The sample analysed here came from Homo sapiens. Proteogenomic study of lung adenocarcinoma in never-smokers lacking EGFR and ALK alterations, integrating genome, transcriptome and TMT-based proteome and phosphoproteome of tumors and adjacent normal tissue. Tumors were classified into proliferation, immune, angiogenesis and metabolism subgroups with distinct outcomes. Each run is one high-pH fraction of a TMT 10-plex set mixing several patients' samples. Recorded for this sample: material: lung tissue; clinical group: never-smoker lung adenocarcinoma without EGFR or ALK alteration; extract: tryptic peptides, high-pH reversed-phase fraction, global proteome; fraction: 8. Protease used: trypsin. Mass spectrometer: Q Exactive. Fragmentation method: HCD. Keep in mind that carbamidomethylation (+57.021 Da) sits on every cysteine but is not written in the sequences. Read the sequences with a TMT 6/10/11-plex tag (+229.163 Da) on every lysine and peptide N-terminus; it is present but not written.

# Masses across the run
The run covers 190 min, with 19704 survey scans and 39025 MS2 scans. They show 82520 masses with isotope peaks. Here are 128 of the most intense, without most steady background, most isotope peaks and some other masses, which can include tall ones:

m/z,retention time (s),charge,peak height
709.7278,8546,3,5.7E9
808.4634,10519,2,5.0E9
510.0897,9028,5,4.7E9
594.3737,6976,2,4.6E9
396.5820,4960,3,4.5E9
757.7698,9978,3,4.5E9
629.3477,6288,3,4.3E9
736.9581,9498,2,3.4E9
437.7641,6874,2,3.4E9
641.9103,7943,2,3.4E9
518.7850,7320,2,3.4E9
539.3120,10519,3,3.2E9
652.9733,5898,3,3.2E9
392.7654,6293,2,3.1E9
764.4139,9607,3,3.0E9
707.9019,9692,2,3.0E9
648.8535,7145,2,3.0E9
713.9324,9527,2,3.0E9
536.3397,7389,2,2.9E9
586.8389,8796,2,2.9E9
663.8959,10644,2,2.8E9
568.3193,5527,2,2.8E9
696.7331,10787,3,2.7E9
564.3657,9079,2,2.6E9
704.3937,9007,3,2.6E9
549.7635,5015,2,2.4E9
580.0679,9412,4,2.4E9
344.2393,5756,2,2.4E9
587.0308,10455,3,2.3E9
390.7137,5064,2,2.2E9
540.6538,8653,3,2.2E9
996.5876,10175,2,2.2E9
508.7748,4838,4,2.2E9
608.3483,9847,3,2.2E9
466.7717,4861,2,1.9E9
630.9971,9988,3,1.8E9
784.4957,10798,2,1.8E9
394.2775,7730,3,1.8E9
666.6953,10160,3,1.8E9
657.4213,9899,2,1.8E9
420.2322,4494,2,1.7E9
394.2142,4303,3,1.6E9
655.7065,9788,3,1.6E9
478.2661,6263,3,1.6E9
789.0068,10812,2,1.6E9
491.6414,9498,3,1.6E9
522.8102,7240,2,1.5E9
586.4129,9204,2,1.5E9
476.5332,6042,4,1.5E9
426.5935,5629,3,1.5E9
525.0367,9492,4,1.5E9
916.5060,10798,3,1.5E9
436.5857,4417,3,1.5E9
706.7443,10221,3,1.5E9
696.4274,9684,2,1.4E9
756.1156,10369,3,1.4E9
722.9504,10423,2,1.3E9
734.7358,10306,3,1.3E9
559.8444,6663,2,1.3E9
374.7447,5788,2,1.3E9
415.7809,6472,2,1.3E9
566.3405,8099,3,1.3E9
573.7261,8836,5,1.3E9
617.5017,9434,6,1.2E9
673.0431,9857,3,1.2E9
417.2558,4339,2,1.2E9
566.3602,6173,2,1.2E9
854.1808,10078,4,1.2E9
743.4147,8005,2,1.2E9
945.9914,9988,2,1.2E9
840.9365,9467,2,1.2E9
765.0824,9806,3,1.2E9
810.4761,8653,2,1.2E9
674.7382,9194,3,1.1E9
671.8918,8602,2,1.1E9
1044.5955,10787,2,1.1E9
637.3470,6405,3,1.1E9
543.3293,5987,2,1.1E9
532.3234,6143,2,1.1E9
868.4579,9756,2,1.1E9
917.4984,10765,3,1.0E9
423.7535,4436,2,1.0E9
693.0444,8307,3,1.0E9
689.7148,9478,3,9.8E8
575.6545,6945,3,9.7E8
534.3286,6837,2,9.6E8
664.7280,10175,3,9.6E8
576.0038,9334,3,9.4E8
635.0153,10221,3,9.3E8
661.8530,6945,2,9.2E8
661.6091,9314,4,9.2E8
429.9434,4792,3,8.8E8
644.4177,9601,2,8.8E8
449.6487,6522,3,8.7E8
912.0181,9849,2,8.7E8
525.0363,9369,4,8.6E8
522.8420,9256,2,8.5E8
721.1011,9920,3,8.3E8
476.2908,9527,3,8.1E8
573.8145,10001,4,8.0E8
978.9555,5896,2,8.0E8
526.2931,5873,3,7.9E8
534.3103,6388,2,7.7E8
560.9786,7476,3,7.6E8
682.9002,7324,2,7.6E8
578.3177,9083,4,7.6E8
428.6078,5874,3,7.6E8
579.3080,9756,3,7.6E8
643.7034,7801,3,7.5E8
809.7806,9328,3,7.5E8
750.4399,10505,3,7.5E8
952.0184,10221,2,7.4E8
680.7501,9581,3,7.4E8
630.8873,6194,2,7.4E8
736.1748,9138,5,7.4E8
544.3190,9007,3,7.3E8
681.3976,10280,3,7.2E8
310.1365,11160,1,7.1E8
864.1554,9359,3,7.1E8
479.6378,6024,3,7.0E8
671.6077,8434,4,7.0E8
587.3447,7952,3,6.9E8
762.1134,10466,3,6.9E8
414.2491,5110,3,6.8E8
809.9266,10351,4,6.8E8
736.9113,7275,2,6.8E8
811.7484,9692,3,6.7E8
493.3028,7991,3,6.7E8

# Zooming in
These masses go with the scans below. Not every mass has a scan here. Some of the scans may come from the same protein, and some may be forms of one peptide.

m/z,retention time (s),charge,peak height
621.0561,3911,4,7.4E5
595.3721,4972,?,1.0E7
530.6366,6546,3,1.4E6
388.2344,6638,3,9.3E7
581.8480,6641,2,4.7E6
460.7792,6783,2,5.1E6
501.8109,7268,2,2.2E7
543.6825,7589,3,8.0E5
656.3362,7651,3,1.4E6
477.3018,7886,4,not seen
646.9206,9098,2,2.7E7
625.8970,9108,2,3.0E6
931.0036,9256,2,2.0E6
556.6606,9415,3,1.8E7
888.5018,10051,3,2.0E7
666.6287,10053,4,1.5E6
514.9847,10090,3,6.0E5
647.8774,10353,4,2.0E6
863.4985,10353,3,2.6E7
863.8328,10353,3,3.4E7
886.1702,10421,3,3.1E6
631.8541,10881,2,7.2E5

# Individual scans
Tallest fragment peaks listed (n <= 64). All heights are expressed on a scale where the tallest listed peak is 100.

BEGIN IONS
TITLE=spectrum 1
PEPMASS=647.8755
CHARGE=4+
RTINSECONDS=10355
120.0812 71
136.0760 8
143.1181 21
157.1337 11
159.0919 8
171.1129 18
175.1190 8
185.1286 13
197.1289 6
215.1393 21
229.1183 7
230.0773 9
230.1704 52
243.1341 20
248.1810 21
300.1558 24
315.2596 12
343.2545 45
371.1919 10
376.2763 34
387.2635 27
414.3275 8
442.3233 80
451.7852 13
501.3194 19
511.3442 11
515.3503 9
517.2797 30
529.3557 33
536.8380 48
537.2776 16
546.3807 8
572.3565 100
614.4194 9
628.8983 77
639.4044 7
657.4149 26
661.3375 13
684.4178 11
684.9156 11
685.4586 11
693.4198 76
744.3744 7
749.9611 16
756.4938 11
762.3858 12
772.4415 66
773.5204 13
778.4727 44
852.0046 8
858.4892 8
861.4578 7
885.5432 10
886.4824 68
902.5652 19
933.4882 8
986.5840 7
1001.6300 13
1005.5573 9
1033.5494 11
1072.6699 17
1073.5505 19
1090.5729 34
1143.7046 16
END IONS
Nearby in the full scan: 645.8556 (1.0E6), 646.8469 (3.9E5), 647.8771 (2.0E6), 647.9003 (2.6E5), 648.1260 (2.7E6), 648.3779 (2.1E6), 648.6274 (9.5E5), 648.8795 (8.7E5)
Leading candidate: LVSQDNFGLELAAVEAAVRK
Assignment confidence: very high, 99%
Peak annotations:
| m/z | ion |
|---|---|
| 376.2763 | y1 +K |
| 773.5204 | y5 |
| 387.2635 | y5 2+ |
| 902.5652 | y6 +E |
| 451.7852 | y6 2+ |
| 1001.6300 | y7 +V |
| 501.3194 | y7 2+ |
| 1072.6699 | y8 +A |
| 536.8380 | y8 2+ |
| 1143.7046 | y9 +A |
| 572.3565 | y9 2+ |
| 628.8983 | y10 2+ +L |
| 693.4198 | y11 2+ +E |
| 749.9611 | y12 2+ +L |
| 778.4727 | y13 2+ +G |
| 852.0046 | y14 2+ +F |
| 343.2545 | b1 +L |
| 442.3233 | b2 +V |
| 529.3557 | b3 +S |
| 657.4149 | b4 +Q |
| 772.4415 | b5 +D |
| 886.4824 | b6 +N |
| 1033.5494 | b7 +F |
| 1090.5729 | b8 +G |
| 515.3503 | y2-NH3 |
| 614.4194 | y3-NH3 |
| 685.4586 | y4-NH3 |
| 756.4938 | y5-NH3 |
| 885.5432 | y6-NH3 |
| 684.4178 | y11-H2O 2+ |
| 511.3442 | b3-H2O |
| 639.4044 | b4-H2O |
| 1073.5505 | b8-NH3 |
| 315.2596 | a1 |
| 414.3275 | a2 |
| 858.4892 | a6 |
| 1005.5573 | a7 |
| 143.1181 | int(GL-CO) |
| 157.1337 | int(LA-CO) |
| 171.1129 | int(GL) |
| 185.1286 | int(LA) |
| 215.1393 | int(LE-CO) |
| 229.1183 | int(VE) |
| 230.0773 | int(DN) |
| 243.1341 | int(LE) |
| 300.1558 | int(GLE) |
| 371.1919 | int(AAVE) |
| 120.0812 | imm. F |
| 230.1704 | whole tag |
| 684.9156 | y11-H2O 2+ iso1 |

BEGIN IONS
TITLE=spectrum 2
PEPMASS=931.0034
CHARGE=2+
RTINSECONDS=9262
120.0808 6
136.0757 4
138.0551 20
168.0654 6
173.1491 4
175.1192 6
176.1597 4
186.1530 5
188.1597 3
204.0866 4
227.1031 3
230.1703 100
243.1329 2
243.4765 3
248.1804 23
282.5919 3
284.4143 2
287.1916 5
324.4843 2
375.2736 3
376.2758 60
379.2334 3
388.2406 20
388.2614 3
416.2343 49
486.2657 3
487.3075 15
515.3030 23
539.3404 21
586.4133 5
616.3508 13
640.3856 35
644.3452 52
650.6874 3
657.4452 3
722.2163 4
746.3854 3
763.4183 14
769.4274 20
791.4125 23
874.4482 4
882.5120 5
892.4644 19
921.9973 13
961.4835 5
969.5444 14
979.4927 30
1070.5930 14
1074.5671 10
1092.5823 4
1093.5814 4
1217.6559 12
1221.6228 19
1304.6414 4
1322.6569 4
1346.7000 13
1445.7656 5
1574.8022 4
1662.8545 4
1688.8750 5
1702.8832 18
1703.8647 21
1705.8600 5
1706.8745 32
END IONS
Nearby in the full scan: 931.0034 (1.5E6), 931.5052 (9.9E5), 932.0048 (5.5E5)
Leading candidate: GEVEFTSLETYK
Assignment confidence: very high, 99%
Peak annotations:
| m/z | ion |
|---|---|
| 376.2758 | y1 +K |
| 539.3404 | y2 +Y |
| 640.3856 | y3 +T |
| 769.4274 | y4 +E |
| 882.5120 | y5 +L |
| 969.5444 | y6 +S |
| 1070.5930 | y7 +T |
| 1217.6559 | y8 +F |
| 1346.7000 | y9 +E |
| 1445.7656 | y10 +V |
| 1574.8022 | y11 +E |
| 287.1916 | b1 +G |
| 416.2343 | b2 +E |
| 515.3030 | b3 +V |
| 644.3452 | b4 +E |
| 791.4125 | b5 +F |
| 892.4644 | b6 +T |
| 979.4927 | b7 +S |
| 1092.5823 | b8 +L |
| 1221.6228 | b9 +E |
| 1322.6569 | b10 +T |
| 874.4482 | b6-H2O |
| 961.4835 | b7-H2O |
| 1074.5671 | b8-H2O |
| 388.2406 | a2 |
| 487.3075 | a3 |
| 616.3508 | a4 |
| 763.4183 | a5 |
| 921.9973 | precursor-H2O 2+ |
| 243.1329 | int(LE) |
| 120.0808 | imm. F |
| 136.0757 | imm. Y |
| 230.1703 | whole tag |
| 1093.5814 | b8 iso1 |

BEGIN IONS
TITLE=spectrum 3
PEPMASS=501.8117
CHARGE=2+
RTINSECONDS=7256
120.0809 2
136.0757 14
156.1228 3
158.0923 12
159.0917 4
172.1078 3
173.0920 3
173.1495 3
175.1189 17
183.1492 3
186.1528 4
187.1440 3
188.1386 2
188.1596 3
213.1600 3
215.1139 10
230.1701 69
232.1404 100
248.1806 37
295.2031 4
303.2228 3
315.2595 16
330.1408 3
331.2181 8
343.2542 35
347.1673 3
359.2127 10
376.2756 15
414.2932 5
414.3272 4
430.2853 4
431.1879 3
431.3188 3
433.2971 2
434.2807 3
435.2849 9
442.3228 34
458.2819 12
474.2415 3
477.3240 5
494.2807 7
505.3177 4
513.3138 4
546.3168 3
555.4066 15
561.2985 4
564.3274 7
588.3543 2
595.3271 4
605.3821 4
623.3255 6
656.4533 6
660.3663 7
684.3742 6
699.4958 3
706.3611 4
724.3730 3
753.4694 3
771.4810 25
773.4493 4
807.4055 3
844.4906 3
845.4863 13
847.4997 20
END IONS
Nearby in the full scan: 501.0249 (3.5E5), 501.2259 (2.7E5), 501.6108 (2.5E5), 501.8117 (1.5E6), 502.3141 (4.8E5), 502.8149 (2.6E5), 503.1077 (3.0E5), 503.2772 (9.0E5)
Leading candidate: LVITDGR
Assignment confidence: very high, 99%
Peak annotations:
| m/z | ion |
|---|---|
| 175.1189 | y1 +R |
| 232.1404 | y2 +G |
| 347.1673 | y3 +D |
| 561.2985 | y5 +IT |
| 660.3663 | y6 +V |
| 343.2542 | b1 +L |
| 442.3228 | b2 +V |
| 555.4066 | b3 +I |
| 656.4533 | b4 +T |
| 771.4810 | b5 +D |
| 158.0923 | y1-NH3 |
| 215.1139 | y2-NH3 |
| 330.1408 | y3-NH3 |
| 431.1879 | y4-NH3 |
| 753.4694 | b5-H2O |
| 315.2595 | a1 |
| 414.3272 | a2 |
| 213.1600 | int(VI) |
| 230.1701 | whole tag |

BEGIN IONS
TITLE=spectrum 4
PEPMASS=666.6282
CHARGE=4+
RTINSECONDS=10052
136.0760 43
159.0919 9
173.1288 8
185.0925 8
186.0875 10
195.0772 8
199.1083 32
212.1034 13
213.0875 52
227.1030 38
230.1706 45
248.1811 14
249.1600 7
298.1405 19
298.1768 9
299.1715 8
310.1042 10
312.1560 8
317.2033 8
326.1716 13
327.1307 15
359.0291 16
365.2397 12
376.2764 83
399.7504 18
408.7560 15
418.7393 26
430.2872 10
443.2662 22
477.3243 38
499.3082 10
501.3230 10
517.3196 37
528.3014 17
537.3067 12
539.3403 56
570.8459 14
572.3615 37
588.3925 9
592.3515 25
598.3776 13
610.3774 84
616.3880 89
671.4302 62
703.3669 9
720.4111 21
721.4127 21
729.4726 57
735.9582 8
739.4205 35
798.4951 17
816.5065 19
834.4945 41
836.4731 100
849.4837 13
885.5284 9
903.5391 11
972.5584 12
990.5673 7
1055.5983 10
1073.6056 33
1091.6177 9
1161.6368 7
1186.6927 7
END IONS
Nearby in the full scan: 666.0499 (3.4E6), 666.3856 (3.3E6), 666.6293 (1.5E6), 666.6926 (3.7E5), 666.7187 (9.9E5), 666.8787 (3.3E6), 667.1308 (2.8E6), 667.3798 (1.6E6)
Leading candidate: SLSVLSSSTIIANPDIPEAYK
Assignment confidence: very high, 99%
Peak annotations:
| m/z | ion |
|---|---|
| 376.2764 | y1 +K |
| 539.3403 | y2 +Y |
| 610.3774 | y3 +A |
| 739.4205 | y4 +E |
| 836.4731 | y5 +P |
| 418.7393 | y5 2+ |
| 1161.6368 | y8 +PDI |
| 317.2033 | b1 +S |
| 430.2872 | b2 +L |
| 517.3196 | b3 +S |
| 616.3880 | b4 +V |
| 729.4726 | b5 +L |
| 816.5065 | b6 +S |
| 903.5391 | b7 +S |
| 990.5673 | b8 +S |
| 1091.6177 | b9 +T |
| 721.4127 | y4-H2O |
| 499.3082 | b3-H2O |
| 598.3776 | b4-H2O |
| 798.4951 | b6-H2O |
| 885.5284 | b7-H2O |
| 972.5584 | b8-H2O |
| 1073.6056 | b9-H2O |
| 1186.6927 | b10-H2O |
| 588.3925 | a4 |
| 185.0925 | int(PD-CO) |
| 186.0875 | int(AN) |
| 199.1083 | int(PE-CO) |
| 212.1034 | int(NP) |
| 213.0875 | int(PD) |
| 227.1030 | int(PE) |
| 298.1405 | int(PEA) |
| 299.1715 | int(IAN) |
| 326.1716 | int(PDI) |
| 327.1307 | int(NPD) |
| 136.0760 | imm. Y |
| 230.1706 | whole tag |

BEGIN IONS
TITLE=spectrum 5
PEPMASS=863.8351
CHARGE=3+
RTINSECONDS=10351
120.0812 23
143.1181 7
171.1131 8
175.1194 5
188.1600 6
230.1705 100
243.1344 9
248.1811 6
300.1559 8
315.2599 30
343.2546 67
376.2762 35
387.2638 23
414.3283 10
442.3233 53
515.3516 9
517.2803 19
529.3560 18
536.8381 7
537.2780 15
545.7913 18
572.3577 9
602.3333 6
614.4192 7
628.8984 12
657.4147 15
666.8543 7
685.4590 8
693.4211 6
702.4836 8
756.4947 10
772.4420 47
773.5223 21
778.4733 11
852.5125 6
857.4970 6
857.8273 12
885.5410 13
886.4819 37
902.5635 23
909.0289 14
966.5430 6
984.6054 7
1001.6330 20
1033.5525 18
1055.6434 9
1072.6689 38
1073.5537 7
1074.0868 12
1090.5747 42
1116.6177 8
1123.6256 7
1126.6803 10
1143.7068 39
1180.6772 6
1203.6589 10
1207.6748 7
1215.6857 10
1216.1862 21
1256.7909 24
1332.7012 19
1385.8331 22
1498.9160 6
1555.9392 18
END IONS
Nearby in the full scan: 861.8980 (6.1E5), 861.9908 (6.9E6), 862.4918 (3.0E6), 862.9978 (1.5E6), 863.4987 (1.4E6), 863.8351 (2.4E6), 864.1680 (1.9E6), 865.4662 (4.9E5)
Leading candidate: LVSQDNFGLELAAVEAAVRK isolated at M+1
Assignment confidence: very high, 99%
Peak annotations:
| m/z | ion |
|---|---|
| 376.2762 | y1 +K |
| 702.4836 | y4 +AVR |
| 773.5223 | y5 +A |
| 387.2638 | y5 2+ |
| 902.5635 | y6 +E |
| 1001.6330 | y7 +V |
| 1072.6689 | y8 +A |
| 536.8381 | y8 2+ |
| 1143.7068 | y9 +A |
| 572.3577 | y9 2+ |
| 1256.7909 | y10 +L |
| 628.8984 | y10 2+ |
| 1385.8331 | y11 +E |
| 693.4211 | y11 2+ |
| 1498.9160 | y12 +L |
| 1555.9392 | y13 +G |
| 778.4733 | y13 2+ |
| 909.0289 | y15 2+ +NF |
| 966.5430 | y16 2+ +D |
| 1074.0868 | y18 2+ +SQ |
| 1123.6256 | y19 2+ +V |
| 343.2546 | b1 +L |
| 442.3233 | b2 +V |
| 529.3560 | b3 +S |
| 657.4147 | b4 +Q |
| 772.4420 | b5 +D |
| 886.4819 | b6 +N |
| 1033.5525 | b7 +F |
| 1090.5747 | b8 +G |
| 1203.6589 | b9 +L |
| 1332.7012 | b10 +E |
| 515.3516 | y2-NH3 |
| 614.4192 | y3-NH3 |
| 685.4590 | y4-NH3 |
| 756.4947 | y5-NH3 |
| 885.5410 | y6-NH3 |
| 984.6054 | y7-NH3 |
| 1055.6434 | y8-NH3 |
| 1126.6803 | y9-NH3 |
| 1073.5537 | b8-NH3 |
| 315.2599 | a1 |
| 414.3283 | a2 |
| 857.4970 | precursor-H2O 3+ |
| 857.8273 | precursor-NH3 3+ |
| 143.1181 | int(GL-CO) |
| 171.1131 | int(GL) |
| 243.1344 | int(LE) |
| 300.1559 | int(GLE) |
| 120.0812 | imm. F |
| 230.1705 | whole tag |

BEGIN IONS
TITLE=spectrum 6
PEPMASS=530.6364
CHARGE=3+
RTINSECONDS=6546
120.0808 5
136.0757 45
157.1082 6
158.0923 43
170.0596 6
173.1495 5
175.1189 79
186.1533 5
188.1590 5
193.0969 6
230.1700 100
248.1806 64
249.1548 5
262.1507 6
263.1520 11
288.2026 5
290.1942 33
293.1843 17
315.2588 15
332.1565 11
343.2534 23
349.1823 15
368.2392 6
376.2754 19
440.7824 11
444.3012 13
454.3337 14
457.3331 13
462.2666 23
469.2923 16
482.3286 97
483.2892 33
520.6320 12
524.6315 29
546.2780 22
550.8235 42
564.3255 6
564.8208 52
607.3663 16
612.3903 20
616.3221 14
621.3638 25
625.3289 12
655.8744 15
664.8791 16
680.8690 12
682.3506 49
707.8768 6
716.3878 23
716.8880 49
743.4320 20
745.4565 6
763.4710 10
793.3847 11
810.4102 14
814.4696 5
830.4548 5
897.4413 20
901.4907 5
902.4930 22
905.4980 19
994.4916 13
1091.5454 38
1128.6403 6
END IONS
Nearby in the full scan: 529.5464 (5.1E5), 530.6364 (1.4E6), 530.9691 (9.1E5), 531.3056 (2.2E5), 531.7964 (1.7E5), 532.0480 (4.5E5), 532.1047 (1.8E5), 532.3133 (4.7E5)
Leading candidate: LRPPSQGYLSSR
Assignment confidence: very high, 99%
Peak annotations:
| m/z | ion |
|---|---|
| 175.1189 | y1 +R |
| 262.1507 | y2 +S |
| 349.1823 | y3 +S |
| 462.2666 | y4 +L |
| 625.3289 | y5 +Y |
| 682.3506 | y6 +G |
| 810.4102 | y7 +Q |
| 897.4413 | y8 +S |
| 994.4916 | y9 +P |
| 1091.5454 | y10 +P |
| 546.2780 | y10 2+ |
| 343.2534 | b1 +L |
| 483.2892 | b7 2+ |
| 1128.6403 | b8 +Y |
| 564.8208 | b8 2+ |
| 621.3638 | b9 2+ +L |
| 664.8791 | b10 2+ +S |
| 157.1082 | y1-H2O |
| 158.0923 | y1-NH3 |
| 332.1565 | y3-NH3 |
| 793.3847 | y7-NH3 |
| 482.3286 | b2-NH3 |
| 290.1942 | b3-NH3 2+ |
| 763.4710 | b5-NH3 |
| 655.8744 | b10-H2O 2+ |
| 315.2588 | a1 |
| 524.6315 | precursor-H2O 3+ |
| 136.0757 | imm. Y |
| 230.1700 | whole tag |

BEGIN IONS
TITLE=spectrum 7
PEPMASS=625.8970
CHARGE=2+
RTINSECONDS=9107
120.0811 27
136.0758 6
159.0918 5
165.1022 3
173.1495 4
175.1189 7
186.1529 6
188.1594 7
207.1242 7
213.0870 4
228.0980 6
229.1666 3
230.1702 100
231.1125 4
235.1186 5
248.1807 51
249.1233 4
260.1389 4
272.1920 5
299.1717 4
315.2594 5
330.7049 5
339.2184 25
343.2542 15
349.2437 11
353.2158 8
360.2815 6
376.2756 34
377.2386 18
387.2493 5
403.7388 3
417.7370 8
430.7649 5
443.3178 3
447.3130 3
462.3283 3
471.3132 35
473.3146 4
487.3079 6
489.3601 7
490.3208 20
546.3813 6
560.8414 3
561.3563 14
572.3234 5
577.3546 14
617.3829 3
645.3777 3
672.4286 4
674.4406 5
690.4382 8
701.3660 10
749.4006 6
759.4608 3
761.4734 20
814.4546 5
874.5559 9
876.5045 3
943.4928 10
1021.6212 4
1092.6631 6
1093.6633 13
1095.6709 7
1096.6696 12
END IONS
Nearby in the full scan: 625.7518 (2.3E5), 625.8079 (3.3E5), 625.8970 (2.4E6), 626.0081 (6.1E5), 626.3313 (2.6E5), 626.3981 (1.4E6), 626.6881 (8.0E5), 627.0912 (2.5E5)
Leading candidate: FLSLANK
Assignment confidence: very high, 99%
Peak annotations:
| m/z | ion |
|---|---|
| 376.2756 | y1 +K |
| 561.3563 | y3 +AN |
| 674.4406 | y4 +L |
| 874.5559 | y6 +LS |
| 377.2386 | b1 +F |
| 490.3208 | b2 +L |
| 577.3546 | b3 +S |
| 690.4382 | b4 +L |
| 761.4734 | b5 +A |
| 672.4286 | b4-H2O |
| 349.2437 | a1 |
| 462.3283 | a2 |
| 617.3829 | precursor-NH3 2+ |
| 299.1717 | int(LAN) |
| 120.0811 | imm. F |
| 230.1702 | whole tag |

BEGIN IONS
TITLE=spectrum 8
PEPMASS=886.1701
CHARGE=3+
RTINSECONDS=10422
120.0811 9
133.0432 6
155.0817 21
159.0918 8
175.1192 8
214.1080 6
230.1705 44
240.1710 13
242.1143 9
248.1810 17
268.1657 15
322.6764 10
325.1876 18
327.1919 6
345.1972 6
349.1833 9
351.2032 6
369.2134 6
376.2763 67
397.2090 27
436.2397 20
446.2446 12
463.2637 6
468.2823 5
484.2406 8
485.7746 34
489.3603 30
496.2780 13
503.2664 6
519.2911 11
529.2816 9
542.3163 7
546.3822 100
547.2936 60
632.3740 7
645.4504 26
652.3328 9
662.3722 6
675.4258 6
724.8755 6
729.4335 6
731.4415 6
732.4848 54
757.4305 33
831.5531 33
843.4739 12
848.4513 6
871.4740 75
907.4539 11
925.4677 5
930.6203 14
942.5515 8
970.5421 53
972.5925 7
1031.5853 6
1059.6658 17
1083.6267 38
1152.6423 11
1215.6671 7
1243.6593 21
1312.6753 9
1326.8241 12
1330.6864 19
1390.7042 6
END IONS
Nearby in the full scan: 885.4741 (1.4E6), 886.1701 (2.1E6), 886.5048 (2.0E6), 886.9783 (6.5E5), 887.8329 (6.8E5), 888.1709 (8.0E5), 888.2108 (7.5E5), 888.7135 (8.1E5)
Leading candidate: DTTPLNVLCSPGIQ(+0.98)VVSVGIK
Assignment confidence: very high, 99%
Peak annotations:
| m/z | ion |
|---|---|
| 376.2763 | y1 +K |
| 489.3603 | y2 +I |
| 546.3822 | y3 +G |
| 645.4504 | y4 +V |
| 732.4848 | y5 +S |
| 831.5531 | y6 +V |
| 930.6203 | y7 +V |
| 1059.6658 | y8 +Q(+0.98) |
| 1326.8241 | y11 +PGI |
| 345.1972 | b1 +D |
| 446.2446 | b2 +T |
| 547.2936 | b3 +T |
| 757.4305 | b5 +PL |
| 871.4740 | b6 +N |
| 970.5421 | b7 +V |
| 1083.6267 | b8 +L |
| 1243.6593 | b9 +C |
| 1330.6864 | b10 +S |
| 529.2816 | b3-H2O |
| 1312.6753 | b10-H2O |
| 729.4335 | a5 |
| 843.4739 | a6 |
| 942.5515 | a7 |
| 1215.6671 | a9 |
| 155.0817 | int(PG) |
| 242.1143 | int(SPG) |
| 268.1657 | int(PGI) |
| 325.1876 | int(PLN) |
| 397.2090 | int(PGIQ(+0.98)) |
| 496.2780 | int(PGIQ(+0.98)V) |
| 133.0432 | imm. C(cam) |
| 230.1705 | whole tag |

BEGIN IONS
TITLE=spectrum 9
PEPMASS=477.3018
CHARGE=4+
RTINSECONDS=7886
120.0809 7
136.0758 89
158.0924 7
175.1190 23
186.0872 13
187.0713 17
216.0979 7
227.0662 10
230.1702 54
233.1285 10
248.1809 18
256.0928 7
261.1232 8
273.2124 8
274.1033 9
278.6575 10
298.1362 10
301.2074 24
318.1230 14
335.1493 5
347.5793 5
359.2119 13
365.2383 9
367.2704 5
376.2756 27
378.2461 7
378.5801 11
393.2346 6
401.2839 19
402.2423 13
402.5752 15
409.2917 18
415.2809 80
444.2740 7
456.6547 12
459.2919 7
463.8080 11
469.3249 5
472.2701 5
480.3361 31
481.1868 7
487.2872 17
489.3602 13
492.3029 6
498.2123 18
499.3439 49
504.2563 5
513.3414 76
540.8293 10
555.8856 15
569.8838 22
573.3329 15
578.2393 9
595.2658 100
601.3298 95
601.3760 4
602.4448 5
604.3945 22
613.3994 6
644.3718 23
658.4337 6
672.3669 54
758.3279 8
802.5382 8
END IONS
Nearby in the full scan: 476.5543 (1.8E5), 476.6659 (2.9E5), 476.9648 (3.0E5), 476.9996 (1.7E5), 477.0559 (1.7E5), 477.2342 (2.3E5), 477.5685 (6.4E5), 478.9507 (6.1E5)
Leading candidate: no peptide assigned

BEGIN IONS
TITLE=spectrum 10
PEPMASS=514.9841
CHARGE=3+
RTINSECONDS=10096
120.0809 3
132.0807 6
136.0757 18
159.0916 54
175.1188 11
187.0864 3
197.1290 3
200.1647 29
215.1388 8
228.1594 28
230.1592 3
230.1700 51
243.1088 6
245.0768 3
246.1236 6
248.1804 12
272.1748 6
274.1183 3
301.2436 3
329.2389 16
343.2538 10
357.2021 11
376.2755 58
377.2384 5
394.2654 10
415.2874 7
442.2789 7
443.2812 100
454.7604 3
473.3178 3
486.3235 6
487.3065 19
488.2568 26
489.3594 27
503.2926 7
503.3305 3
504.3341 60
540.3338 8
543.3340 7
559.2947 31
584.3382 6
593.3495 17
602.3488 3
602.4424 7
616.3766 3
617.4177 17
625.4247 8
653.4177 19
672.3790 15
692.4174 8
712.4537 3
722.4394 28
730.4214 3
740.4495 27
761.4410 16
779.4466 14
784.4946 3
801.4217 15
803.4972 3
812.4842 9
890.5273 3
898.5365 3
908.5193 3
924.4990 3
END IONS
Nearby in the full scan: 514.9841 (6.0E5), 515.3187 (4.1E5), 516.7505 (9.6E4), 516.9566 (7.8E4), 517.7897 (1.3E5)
Leading candidate: VNPLSWIQK
Assignment confidence: very high, 99%
Peak annotations:
| m/z | ion |
|---|---|
| 376.2755 | y1 +K |
| 504.3341 | y2 +Q |
| 617.4177 | y3 +I |
| 803.4972 | y4 +W |
| 890.5273 | y5 +S |
| 329.2389 | b1 +V |
| 443.2812 | b2 +N |
| 540.3338 | b3 +P |
| 653.4177 | b4 +L |
| 740.4495 | b5 +S |
| 486.3235 | y2-H2O |
| 487.3065 | y2-NH3 |
| 722.4394 | b5-H2O |
| 908.5193 | b6-H2O |
| 301.2436 | a1 |
| 415.2874 | a2 |
| 625.4247 | a4 |
| 712.4537 | a5 |
| 246.1236 | int(SW-CO) |
| 274.1183 | int(SW) |
| 159.0916 | imm. W |
| 230.1700 | whole tag |

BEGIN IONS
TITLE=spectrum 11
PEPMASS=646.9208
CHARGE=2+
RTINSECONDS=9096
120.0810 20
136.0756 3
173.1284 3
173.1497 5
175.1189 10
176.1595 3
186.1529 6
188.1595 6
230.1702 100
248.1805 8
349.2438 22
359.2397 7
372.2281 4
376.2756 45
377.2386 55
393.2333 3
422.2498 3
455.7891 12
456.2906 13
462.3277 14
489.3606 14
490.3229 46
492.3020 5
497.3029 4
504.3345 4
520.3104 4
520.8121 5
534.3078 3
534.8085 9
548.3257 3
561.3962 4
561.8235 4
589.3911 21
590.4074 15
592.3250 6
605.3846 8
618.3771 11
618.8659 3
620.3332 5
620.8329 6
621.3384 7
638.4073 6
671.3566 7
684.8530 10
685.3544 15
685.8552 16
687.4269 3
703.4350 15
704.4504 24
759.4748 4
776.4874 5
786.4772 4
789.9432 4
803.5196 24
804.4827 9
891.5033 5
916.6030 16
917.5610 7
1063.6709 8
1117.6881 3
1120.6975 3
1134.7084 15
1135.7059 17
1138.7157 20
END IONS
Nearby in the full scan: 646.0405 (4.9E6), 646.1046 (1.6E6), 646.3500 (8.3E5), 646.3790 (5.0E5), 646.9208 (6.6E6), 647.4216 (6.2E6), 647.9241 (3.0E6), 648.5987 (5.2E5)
Leading candidate: FIVNTLK
Assignment confidence: high, 85%
Close rivals: FLVNTLK - very low, 10%
Peak annotations, taking the likeliest candidate:
| m/z | ion |
|---|---|
| 376.2756 | y1 +K |
| 489.3606 | y2 +L |
| 590.4074 | y3 +T |
| 704.4504 | y4 +N |
| 803.5196 | y5 +V |
| 916.6030 | y6 +I |
| 377.2386 | b1 +F |
| 490.3229 | b2 +I |
| 589.3911 | b3 +V |
| 703.4350 | b4 +N |
| 804.4827 | b5 +T |
| 917.5610 | b6 +L |
| 687.4269 | y4-NH3 |
| 786.4772 | b5-H2O |
| 349.2438 | a1 |
| 462.3277 | a2 |
| 561.3962 | a3 |
| 776.4874 | a5 |
| 638.4073 | precursor-NH3 2+ |
| 120.0810 | imm. F |
| 230.1702 | whole tag |

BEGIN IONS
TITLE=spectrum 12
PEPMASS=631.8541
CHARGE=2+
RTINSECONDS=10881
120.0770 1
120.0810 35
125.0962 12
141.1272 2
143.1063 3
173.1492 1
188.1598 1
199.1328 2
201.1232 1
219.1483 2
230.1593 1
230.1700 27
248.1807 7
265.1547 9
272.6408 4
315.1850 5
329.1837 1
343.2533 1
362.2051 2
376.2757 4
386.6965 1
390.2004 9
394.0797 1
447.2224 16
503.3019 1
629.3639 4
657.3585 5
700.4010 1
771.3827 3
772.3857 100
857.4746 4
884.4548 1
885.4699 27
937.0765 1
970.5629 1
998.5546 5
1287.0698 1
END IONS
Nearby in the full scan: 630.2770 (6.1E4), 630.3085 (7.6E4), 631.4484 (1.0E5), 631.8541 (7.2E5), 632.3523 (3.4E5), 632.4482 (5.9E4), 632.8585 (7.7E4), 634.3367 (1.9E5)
Leading candidate: CGPIDLLFV
Assignment confidence: very high, 99%
Peak annotations:
| m/z | ion |
|---|---|
| 265.1547 | y2 +FV |
| 390.2004 | b1 +C |
| 447.2224 | b2 +G |
| 657.3585 | b4 +PI |
| 772.3857 | b5 +D |
| 885.4699 | b6 +L |
| 998.5546 | b7 +L |
| 362.2051 | a1 |
| 629.3639 | a4 |
| 857.4746 | a6 |
| 970.5629 | a7 |
| 120.0810 | imm. F |
| 230.1700 | whole tag |

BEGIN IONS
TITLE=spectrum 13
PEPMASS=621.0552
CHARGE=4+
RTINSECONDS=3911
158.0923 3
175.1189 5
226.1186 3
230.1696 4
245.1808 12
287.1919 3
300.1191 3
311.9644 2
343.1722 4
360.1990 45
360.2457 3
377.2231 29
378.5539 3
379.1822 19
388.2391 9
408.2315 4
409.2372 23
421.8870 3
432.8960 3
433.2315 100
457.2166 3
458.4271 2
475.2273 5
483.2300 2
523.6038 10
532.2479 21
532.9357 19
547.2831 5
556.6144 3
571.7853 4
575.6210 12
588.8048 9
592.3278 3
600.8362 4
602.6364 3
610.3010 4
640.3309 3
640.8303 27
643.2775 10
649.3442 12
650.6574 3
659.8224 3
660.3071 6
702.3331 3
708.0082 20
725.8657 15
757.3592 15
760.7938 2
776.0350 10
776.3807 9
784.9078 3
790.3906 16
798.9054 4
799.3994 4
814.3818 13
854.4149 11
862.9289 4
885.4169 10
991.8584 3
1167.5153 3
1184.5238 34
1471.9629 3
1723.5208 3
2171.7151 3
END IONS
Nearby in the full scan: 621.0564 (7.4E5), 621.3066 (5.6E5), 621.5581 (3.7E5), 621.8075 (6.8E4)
Leading candidate: GTP(+15.99)GTRGPRGDP(+15.99)GEAGPQGDQGR
Assignment confidence: moderate, 70%
Close rivals: none of these - very low, 30%
Peak annotations:
| m/z | ion |
|---|---|
| 175.1189 | y1 +R |
| 360.1990 | y3 +QG |
| 475.2273 | y4 +D |
| 532.2479 | y5 +G |
| 660.3071 | y6 +Q |
| 757.3592 | y7 +P |
| 379.1822 | y7 2+ |
| 814.3818 | y8 +G |
| 885.4169 | y9 +A |
| 1184.5238 | y12 +P(+15.99)GE |
| 287.1919 | b1 +G |
| 388.2391 | b2 +T |
| 408.2315 | b6 2+ |
| 649.3442 | b11 2+ |
| 433.2315 | b11 3+ |
| 798.9054 | b14 2+ +P(+15.99)GE |
| 532.9357 | b14 3+ |
| 556.6144 | b15 3+ +A |
| 862.9289 | b16 2+ +G |
| 575.6210 | b16 3+ |
| 650.6574 | b18 3+ +PQ |
| 708.0082 | b20 3+ +GD |
| 158.0923 | y1-NH3 |
| 343.1722 | y3-NH3 |
| 457.2166 | y4-H2O |
| 643.2775 | y6-NH3 |
| 640.8303 | b11-NH3 2+ |
| 725.8657 | b13-NH3 2+ |
| 790.3906 | b14-NH3 2+ |
| 854.4149 | b16-NH3 2+ |
| 360.2457 | a2 |
| 226.1186 | int(PQ) |
| 300.1191 | int(P(+15.99)GE) |
| 230.1696 | whole tag |

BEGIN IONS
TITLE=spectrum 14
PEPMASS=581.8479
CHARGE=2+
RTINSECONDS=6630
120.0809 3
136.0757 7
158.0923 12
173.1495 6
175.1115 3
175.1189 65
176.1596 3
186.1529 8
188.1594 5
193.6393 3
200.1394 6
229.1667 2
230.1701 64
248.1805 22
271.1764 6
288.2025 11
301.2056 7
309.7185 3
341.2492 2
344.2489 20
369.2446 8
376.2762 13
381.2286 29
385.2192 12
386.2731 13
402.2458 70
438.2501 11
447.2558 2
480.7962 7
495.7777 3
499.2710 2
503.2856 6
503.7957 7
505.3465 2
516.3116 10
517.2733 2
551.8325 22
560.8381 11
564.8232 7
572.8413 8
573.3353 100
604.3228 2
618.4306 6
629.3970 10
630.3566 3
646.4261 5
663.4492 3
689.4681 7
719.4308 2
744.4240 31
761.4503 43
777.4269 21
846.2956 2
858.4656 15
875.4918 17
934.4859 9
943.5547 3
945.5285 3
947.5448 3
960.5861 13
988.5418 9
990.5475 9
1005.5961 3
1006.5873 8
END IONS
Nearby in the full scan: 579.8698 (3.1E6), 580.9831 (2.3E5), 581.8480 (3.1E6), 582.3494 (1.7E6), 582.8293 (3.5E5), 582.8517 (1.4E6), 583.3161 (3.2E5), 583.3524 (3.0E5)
Leading candidate: RFIDNLR
Assignment confidence: very high, 99%
Peak annotations:
| m/z | ion |
|---|---|
| 175.1189 | y1 +R |
| 288.2025 | y2 +L |
| 402.2458 | y3 +N |
| 517.2733 | y4 +D |
| 630.3566 | y5 +I |
| 777.4269 | y6 +F |
| 386.2731 | b1 +R |
| 646.4261 | b3 +FI |
| 761.4503 | b4 +D |
| 381.2286 | b4 2+ |
| 875.4918 | b5 +N |
| 438.2501 | b5 2+ |
| 158.0923 | y1-NH3 |
| 271.1764 | y2-NH3 |
| 385.2192 | y3-NH3 |
| 516.3116 | b2-NH3 |
| 629.3970 | b3-NH3 |
| 744.4240 | b4-NH3 |
| 858.4656 | b5-NH3 |
| 505.3465 | a2 |
| 618.4306 | a3 |
| 572.8413 | precursor-H2O 2+ |
| 573.3353 | precursor-NH3 2+ |
| 120.0809 | imm. F |
| 230.1701 | whole tag |

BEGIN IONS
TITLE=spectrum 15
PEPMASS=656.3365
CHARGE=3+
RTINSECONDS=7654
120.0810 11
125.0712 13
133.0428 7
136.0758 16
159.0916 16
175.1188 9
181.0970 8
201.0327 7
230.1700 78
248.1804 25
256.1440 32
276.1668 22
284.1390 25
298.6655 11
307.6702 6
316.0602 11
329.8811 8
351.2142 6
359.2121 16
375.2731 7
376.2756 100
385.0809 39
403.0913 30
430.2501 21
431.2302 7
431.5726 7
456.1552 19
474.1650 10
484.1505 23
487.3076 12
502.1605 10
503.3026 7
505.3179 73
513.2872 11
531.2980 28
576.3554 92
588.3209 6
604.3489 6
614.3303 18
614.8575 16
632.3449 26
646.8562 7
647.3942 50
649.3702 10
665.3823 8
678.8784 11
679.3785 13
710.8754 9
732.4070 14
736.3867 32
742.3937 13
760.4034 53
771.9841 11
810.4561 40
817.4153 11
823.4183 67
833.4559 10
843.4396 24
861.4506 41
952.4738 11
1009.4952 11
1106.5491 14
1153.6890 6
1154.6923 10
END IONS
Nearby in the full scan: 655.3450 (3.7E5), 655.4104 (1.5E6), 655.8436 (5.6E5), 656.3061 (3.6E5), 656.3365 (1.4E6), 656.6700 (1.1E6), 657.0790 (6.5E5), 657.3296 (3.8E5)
Leading candidate: EATTQTPWSCAEK
Assignment confidence: very high, 99%
Peak annotations:
| m/z | ion |
|---|---|
| 376.2756 | y1 +K |
| 505.3179 | y2 +E |
| 576.3554 | y3 +A |
| 736.3867 | y4 +C |
| 823.4183 | y5 +S |
| 1009.4952 | y6 +W |
| 1106.5491 | y7 +P |
| 359.2121 | b1 +E |
| 430.2501 | b2 +A |
| 531.2980 | b3 +T |
| 632.3449 | b4 +T |
| 760.4034 | b5 +Q |
| 861.4506 | b6 +T |
| 487.3076 | y2-H2O |
| 513.2872 | b3-H2O |
| 614.3303 | b4-H2O |
| 742.3937 | b5-H2O |
| 843.4396 | b6-H2O |
| 503.3026 | a3 |
| 604.3489 | a4 |
| 732.4070 | a5 |
| 833.4559 | a6 |
| 256.1440 | int(PW-CO) |
| 284.1390 | int(PW) |
| 133.0428 | imm. C(cam) |
| 159.0916 | imm. W |
| 230.1700 | whole tag |

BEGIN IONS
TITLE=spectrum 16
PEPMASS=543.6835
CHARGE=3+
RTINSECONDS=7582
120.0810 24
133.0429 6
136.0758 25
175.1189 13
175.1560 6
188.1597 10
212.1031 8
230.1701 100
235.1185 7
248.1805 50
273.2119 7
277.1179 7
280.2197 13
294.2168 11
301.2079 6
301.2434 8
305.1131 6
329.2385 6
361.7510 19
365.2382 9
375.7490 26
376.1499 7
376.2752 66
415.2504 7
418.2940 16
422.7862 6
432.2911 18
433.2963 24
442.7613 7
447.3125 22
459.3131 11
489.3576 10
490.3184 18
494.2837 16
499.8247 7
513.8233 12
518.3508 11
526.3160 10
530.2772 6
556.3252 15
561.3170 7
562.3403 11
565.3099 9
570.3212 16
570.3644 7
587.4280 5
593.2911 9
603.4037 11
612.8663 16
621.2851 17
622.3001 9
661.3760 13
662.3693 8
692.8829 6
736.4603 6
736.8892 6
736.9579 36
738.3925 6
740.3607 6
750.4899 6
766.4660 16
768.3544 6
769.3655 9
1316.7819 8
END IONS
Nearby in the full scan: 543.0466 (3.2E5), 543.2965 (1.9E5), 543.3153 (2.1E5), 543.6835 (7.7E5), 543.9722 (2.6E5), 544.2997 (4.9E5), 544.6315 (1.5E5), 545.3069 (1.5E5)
Leading candidate: KYIYLNK
Assignment confidence: very high, 99%
Peak annotations:
| m/z | ion |
|---|---|
| 376.2752 | y1 +K |
| 490.3184 | y2 +N |
| 603.4037 | y3 +L |
| 766.4660 | y4 +Y |
| 587.4280 | b1 +K |
| 294.2168 | b1 2+ |
| 750.4899 | b2 +Y |
| 375.7490 | b2 2+ |
| 432.2911 | b3 2+ +I |
| 513.8233 | b4 2+ +Y |
| 570.3644 | b5 2+ +L |
| 136.0758 | imm. Y |
| 230.1701 | whole tag |

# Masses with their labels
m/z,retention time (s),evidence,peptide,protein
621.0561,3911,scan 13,GTP(+15.99)GTRGPRGDP(+15.99)GEAGPQGDQGR (uncertain),"COL6A1, if the peptide is right"
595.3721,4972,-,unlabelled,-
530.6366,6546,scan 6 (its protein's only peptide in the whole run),LRPPSQGYLSSR,NBEAL2 (rests on one peptide)
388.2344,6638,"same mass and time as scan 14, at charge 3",RFIDNLR,COL6A1
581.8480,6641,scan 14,RFIDNLR,COL6A1
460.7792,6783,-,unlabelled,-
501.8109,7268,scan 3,LVITDGR,COL6A1
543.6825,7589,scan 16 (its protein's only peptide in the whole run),KYIYLNK,ENPP1 (rests on one peptide)
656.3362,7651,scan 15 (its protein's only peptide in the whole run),EATTQTPWSCAEK,KANK3 (rests on one peptide)
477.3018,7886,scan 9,unlabelled,-
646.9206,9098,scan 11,FIVNTLK,RPA1 (or a close relative)
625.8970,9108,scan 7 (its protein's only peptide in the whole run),FLSLANK,RNF207 (or a close relative) (rests on one peptide)
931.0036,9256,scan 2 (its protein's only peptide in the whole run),GEVEFTSLETYK,BDH1 (rests on one peptide)
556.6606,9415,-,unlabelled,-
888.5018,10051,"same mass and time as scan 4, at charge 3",SLSVLSSSTIIANPDIPEAYK,RPA1
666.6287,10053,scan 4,SLSVLSSSTIIANPDIPEAYK,RPA1
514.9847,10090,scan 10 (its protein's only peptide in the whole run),VNPLSWIQK,DIP2C (rests on one peptide)
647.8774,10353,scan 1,LVSQDNFGLELAAVEAAVRK,SPTBN2
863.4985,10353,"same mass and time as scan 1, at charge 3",LVSQDNFGLELAAVEAAVRK,SPTBN2
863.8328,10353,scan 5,LVSQDNFGLELAAVEAAVRK isolated at M+1,SPTBN2
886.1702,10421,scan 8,DTTPLNVLCSPGIQ(+0.98)VVSVGIK,COL6A1
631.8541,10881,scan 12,CGPIDLLFV,COL6A1

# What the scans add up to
- Scans 3, 8, 12 and 14: 4 peptides of Collagen alpha-1(VI) chain (COL6A1, P12109). These scans cover residues 68-74, 611-619, 725-731 and 737-757 of its 1028 residues. Scan 13 may belong here too.
- Scans 4 and 11: 2 peptides of Replication protein A 70 kDa DNA-binding subunit (RPA1, P27694). These scans cover residues 82-88 and 390-410 of its 616 residues. 1 of the peptides could also come from a close relative.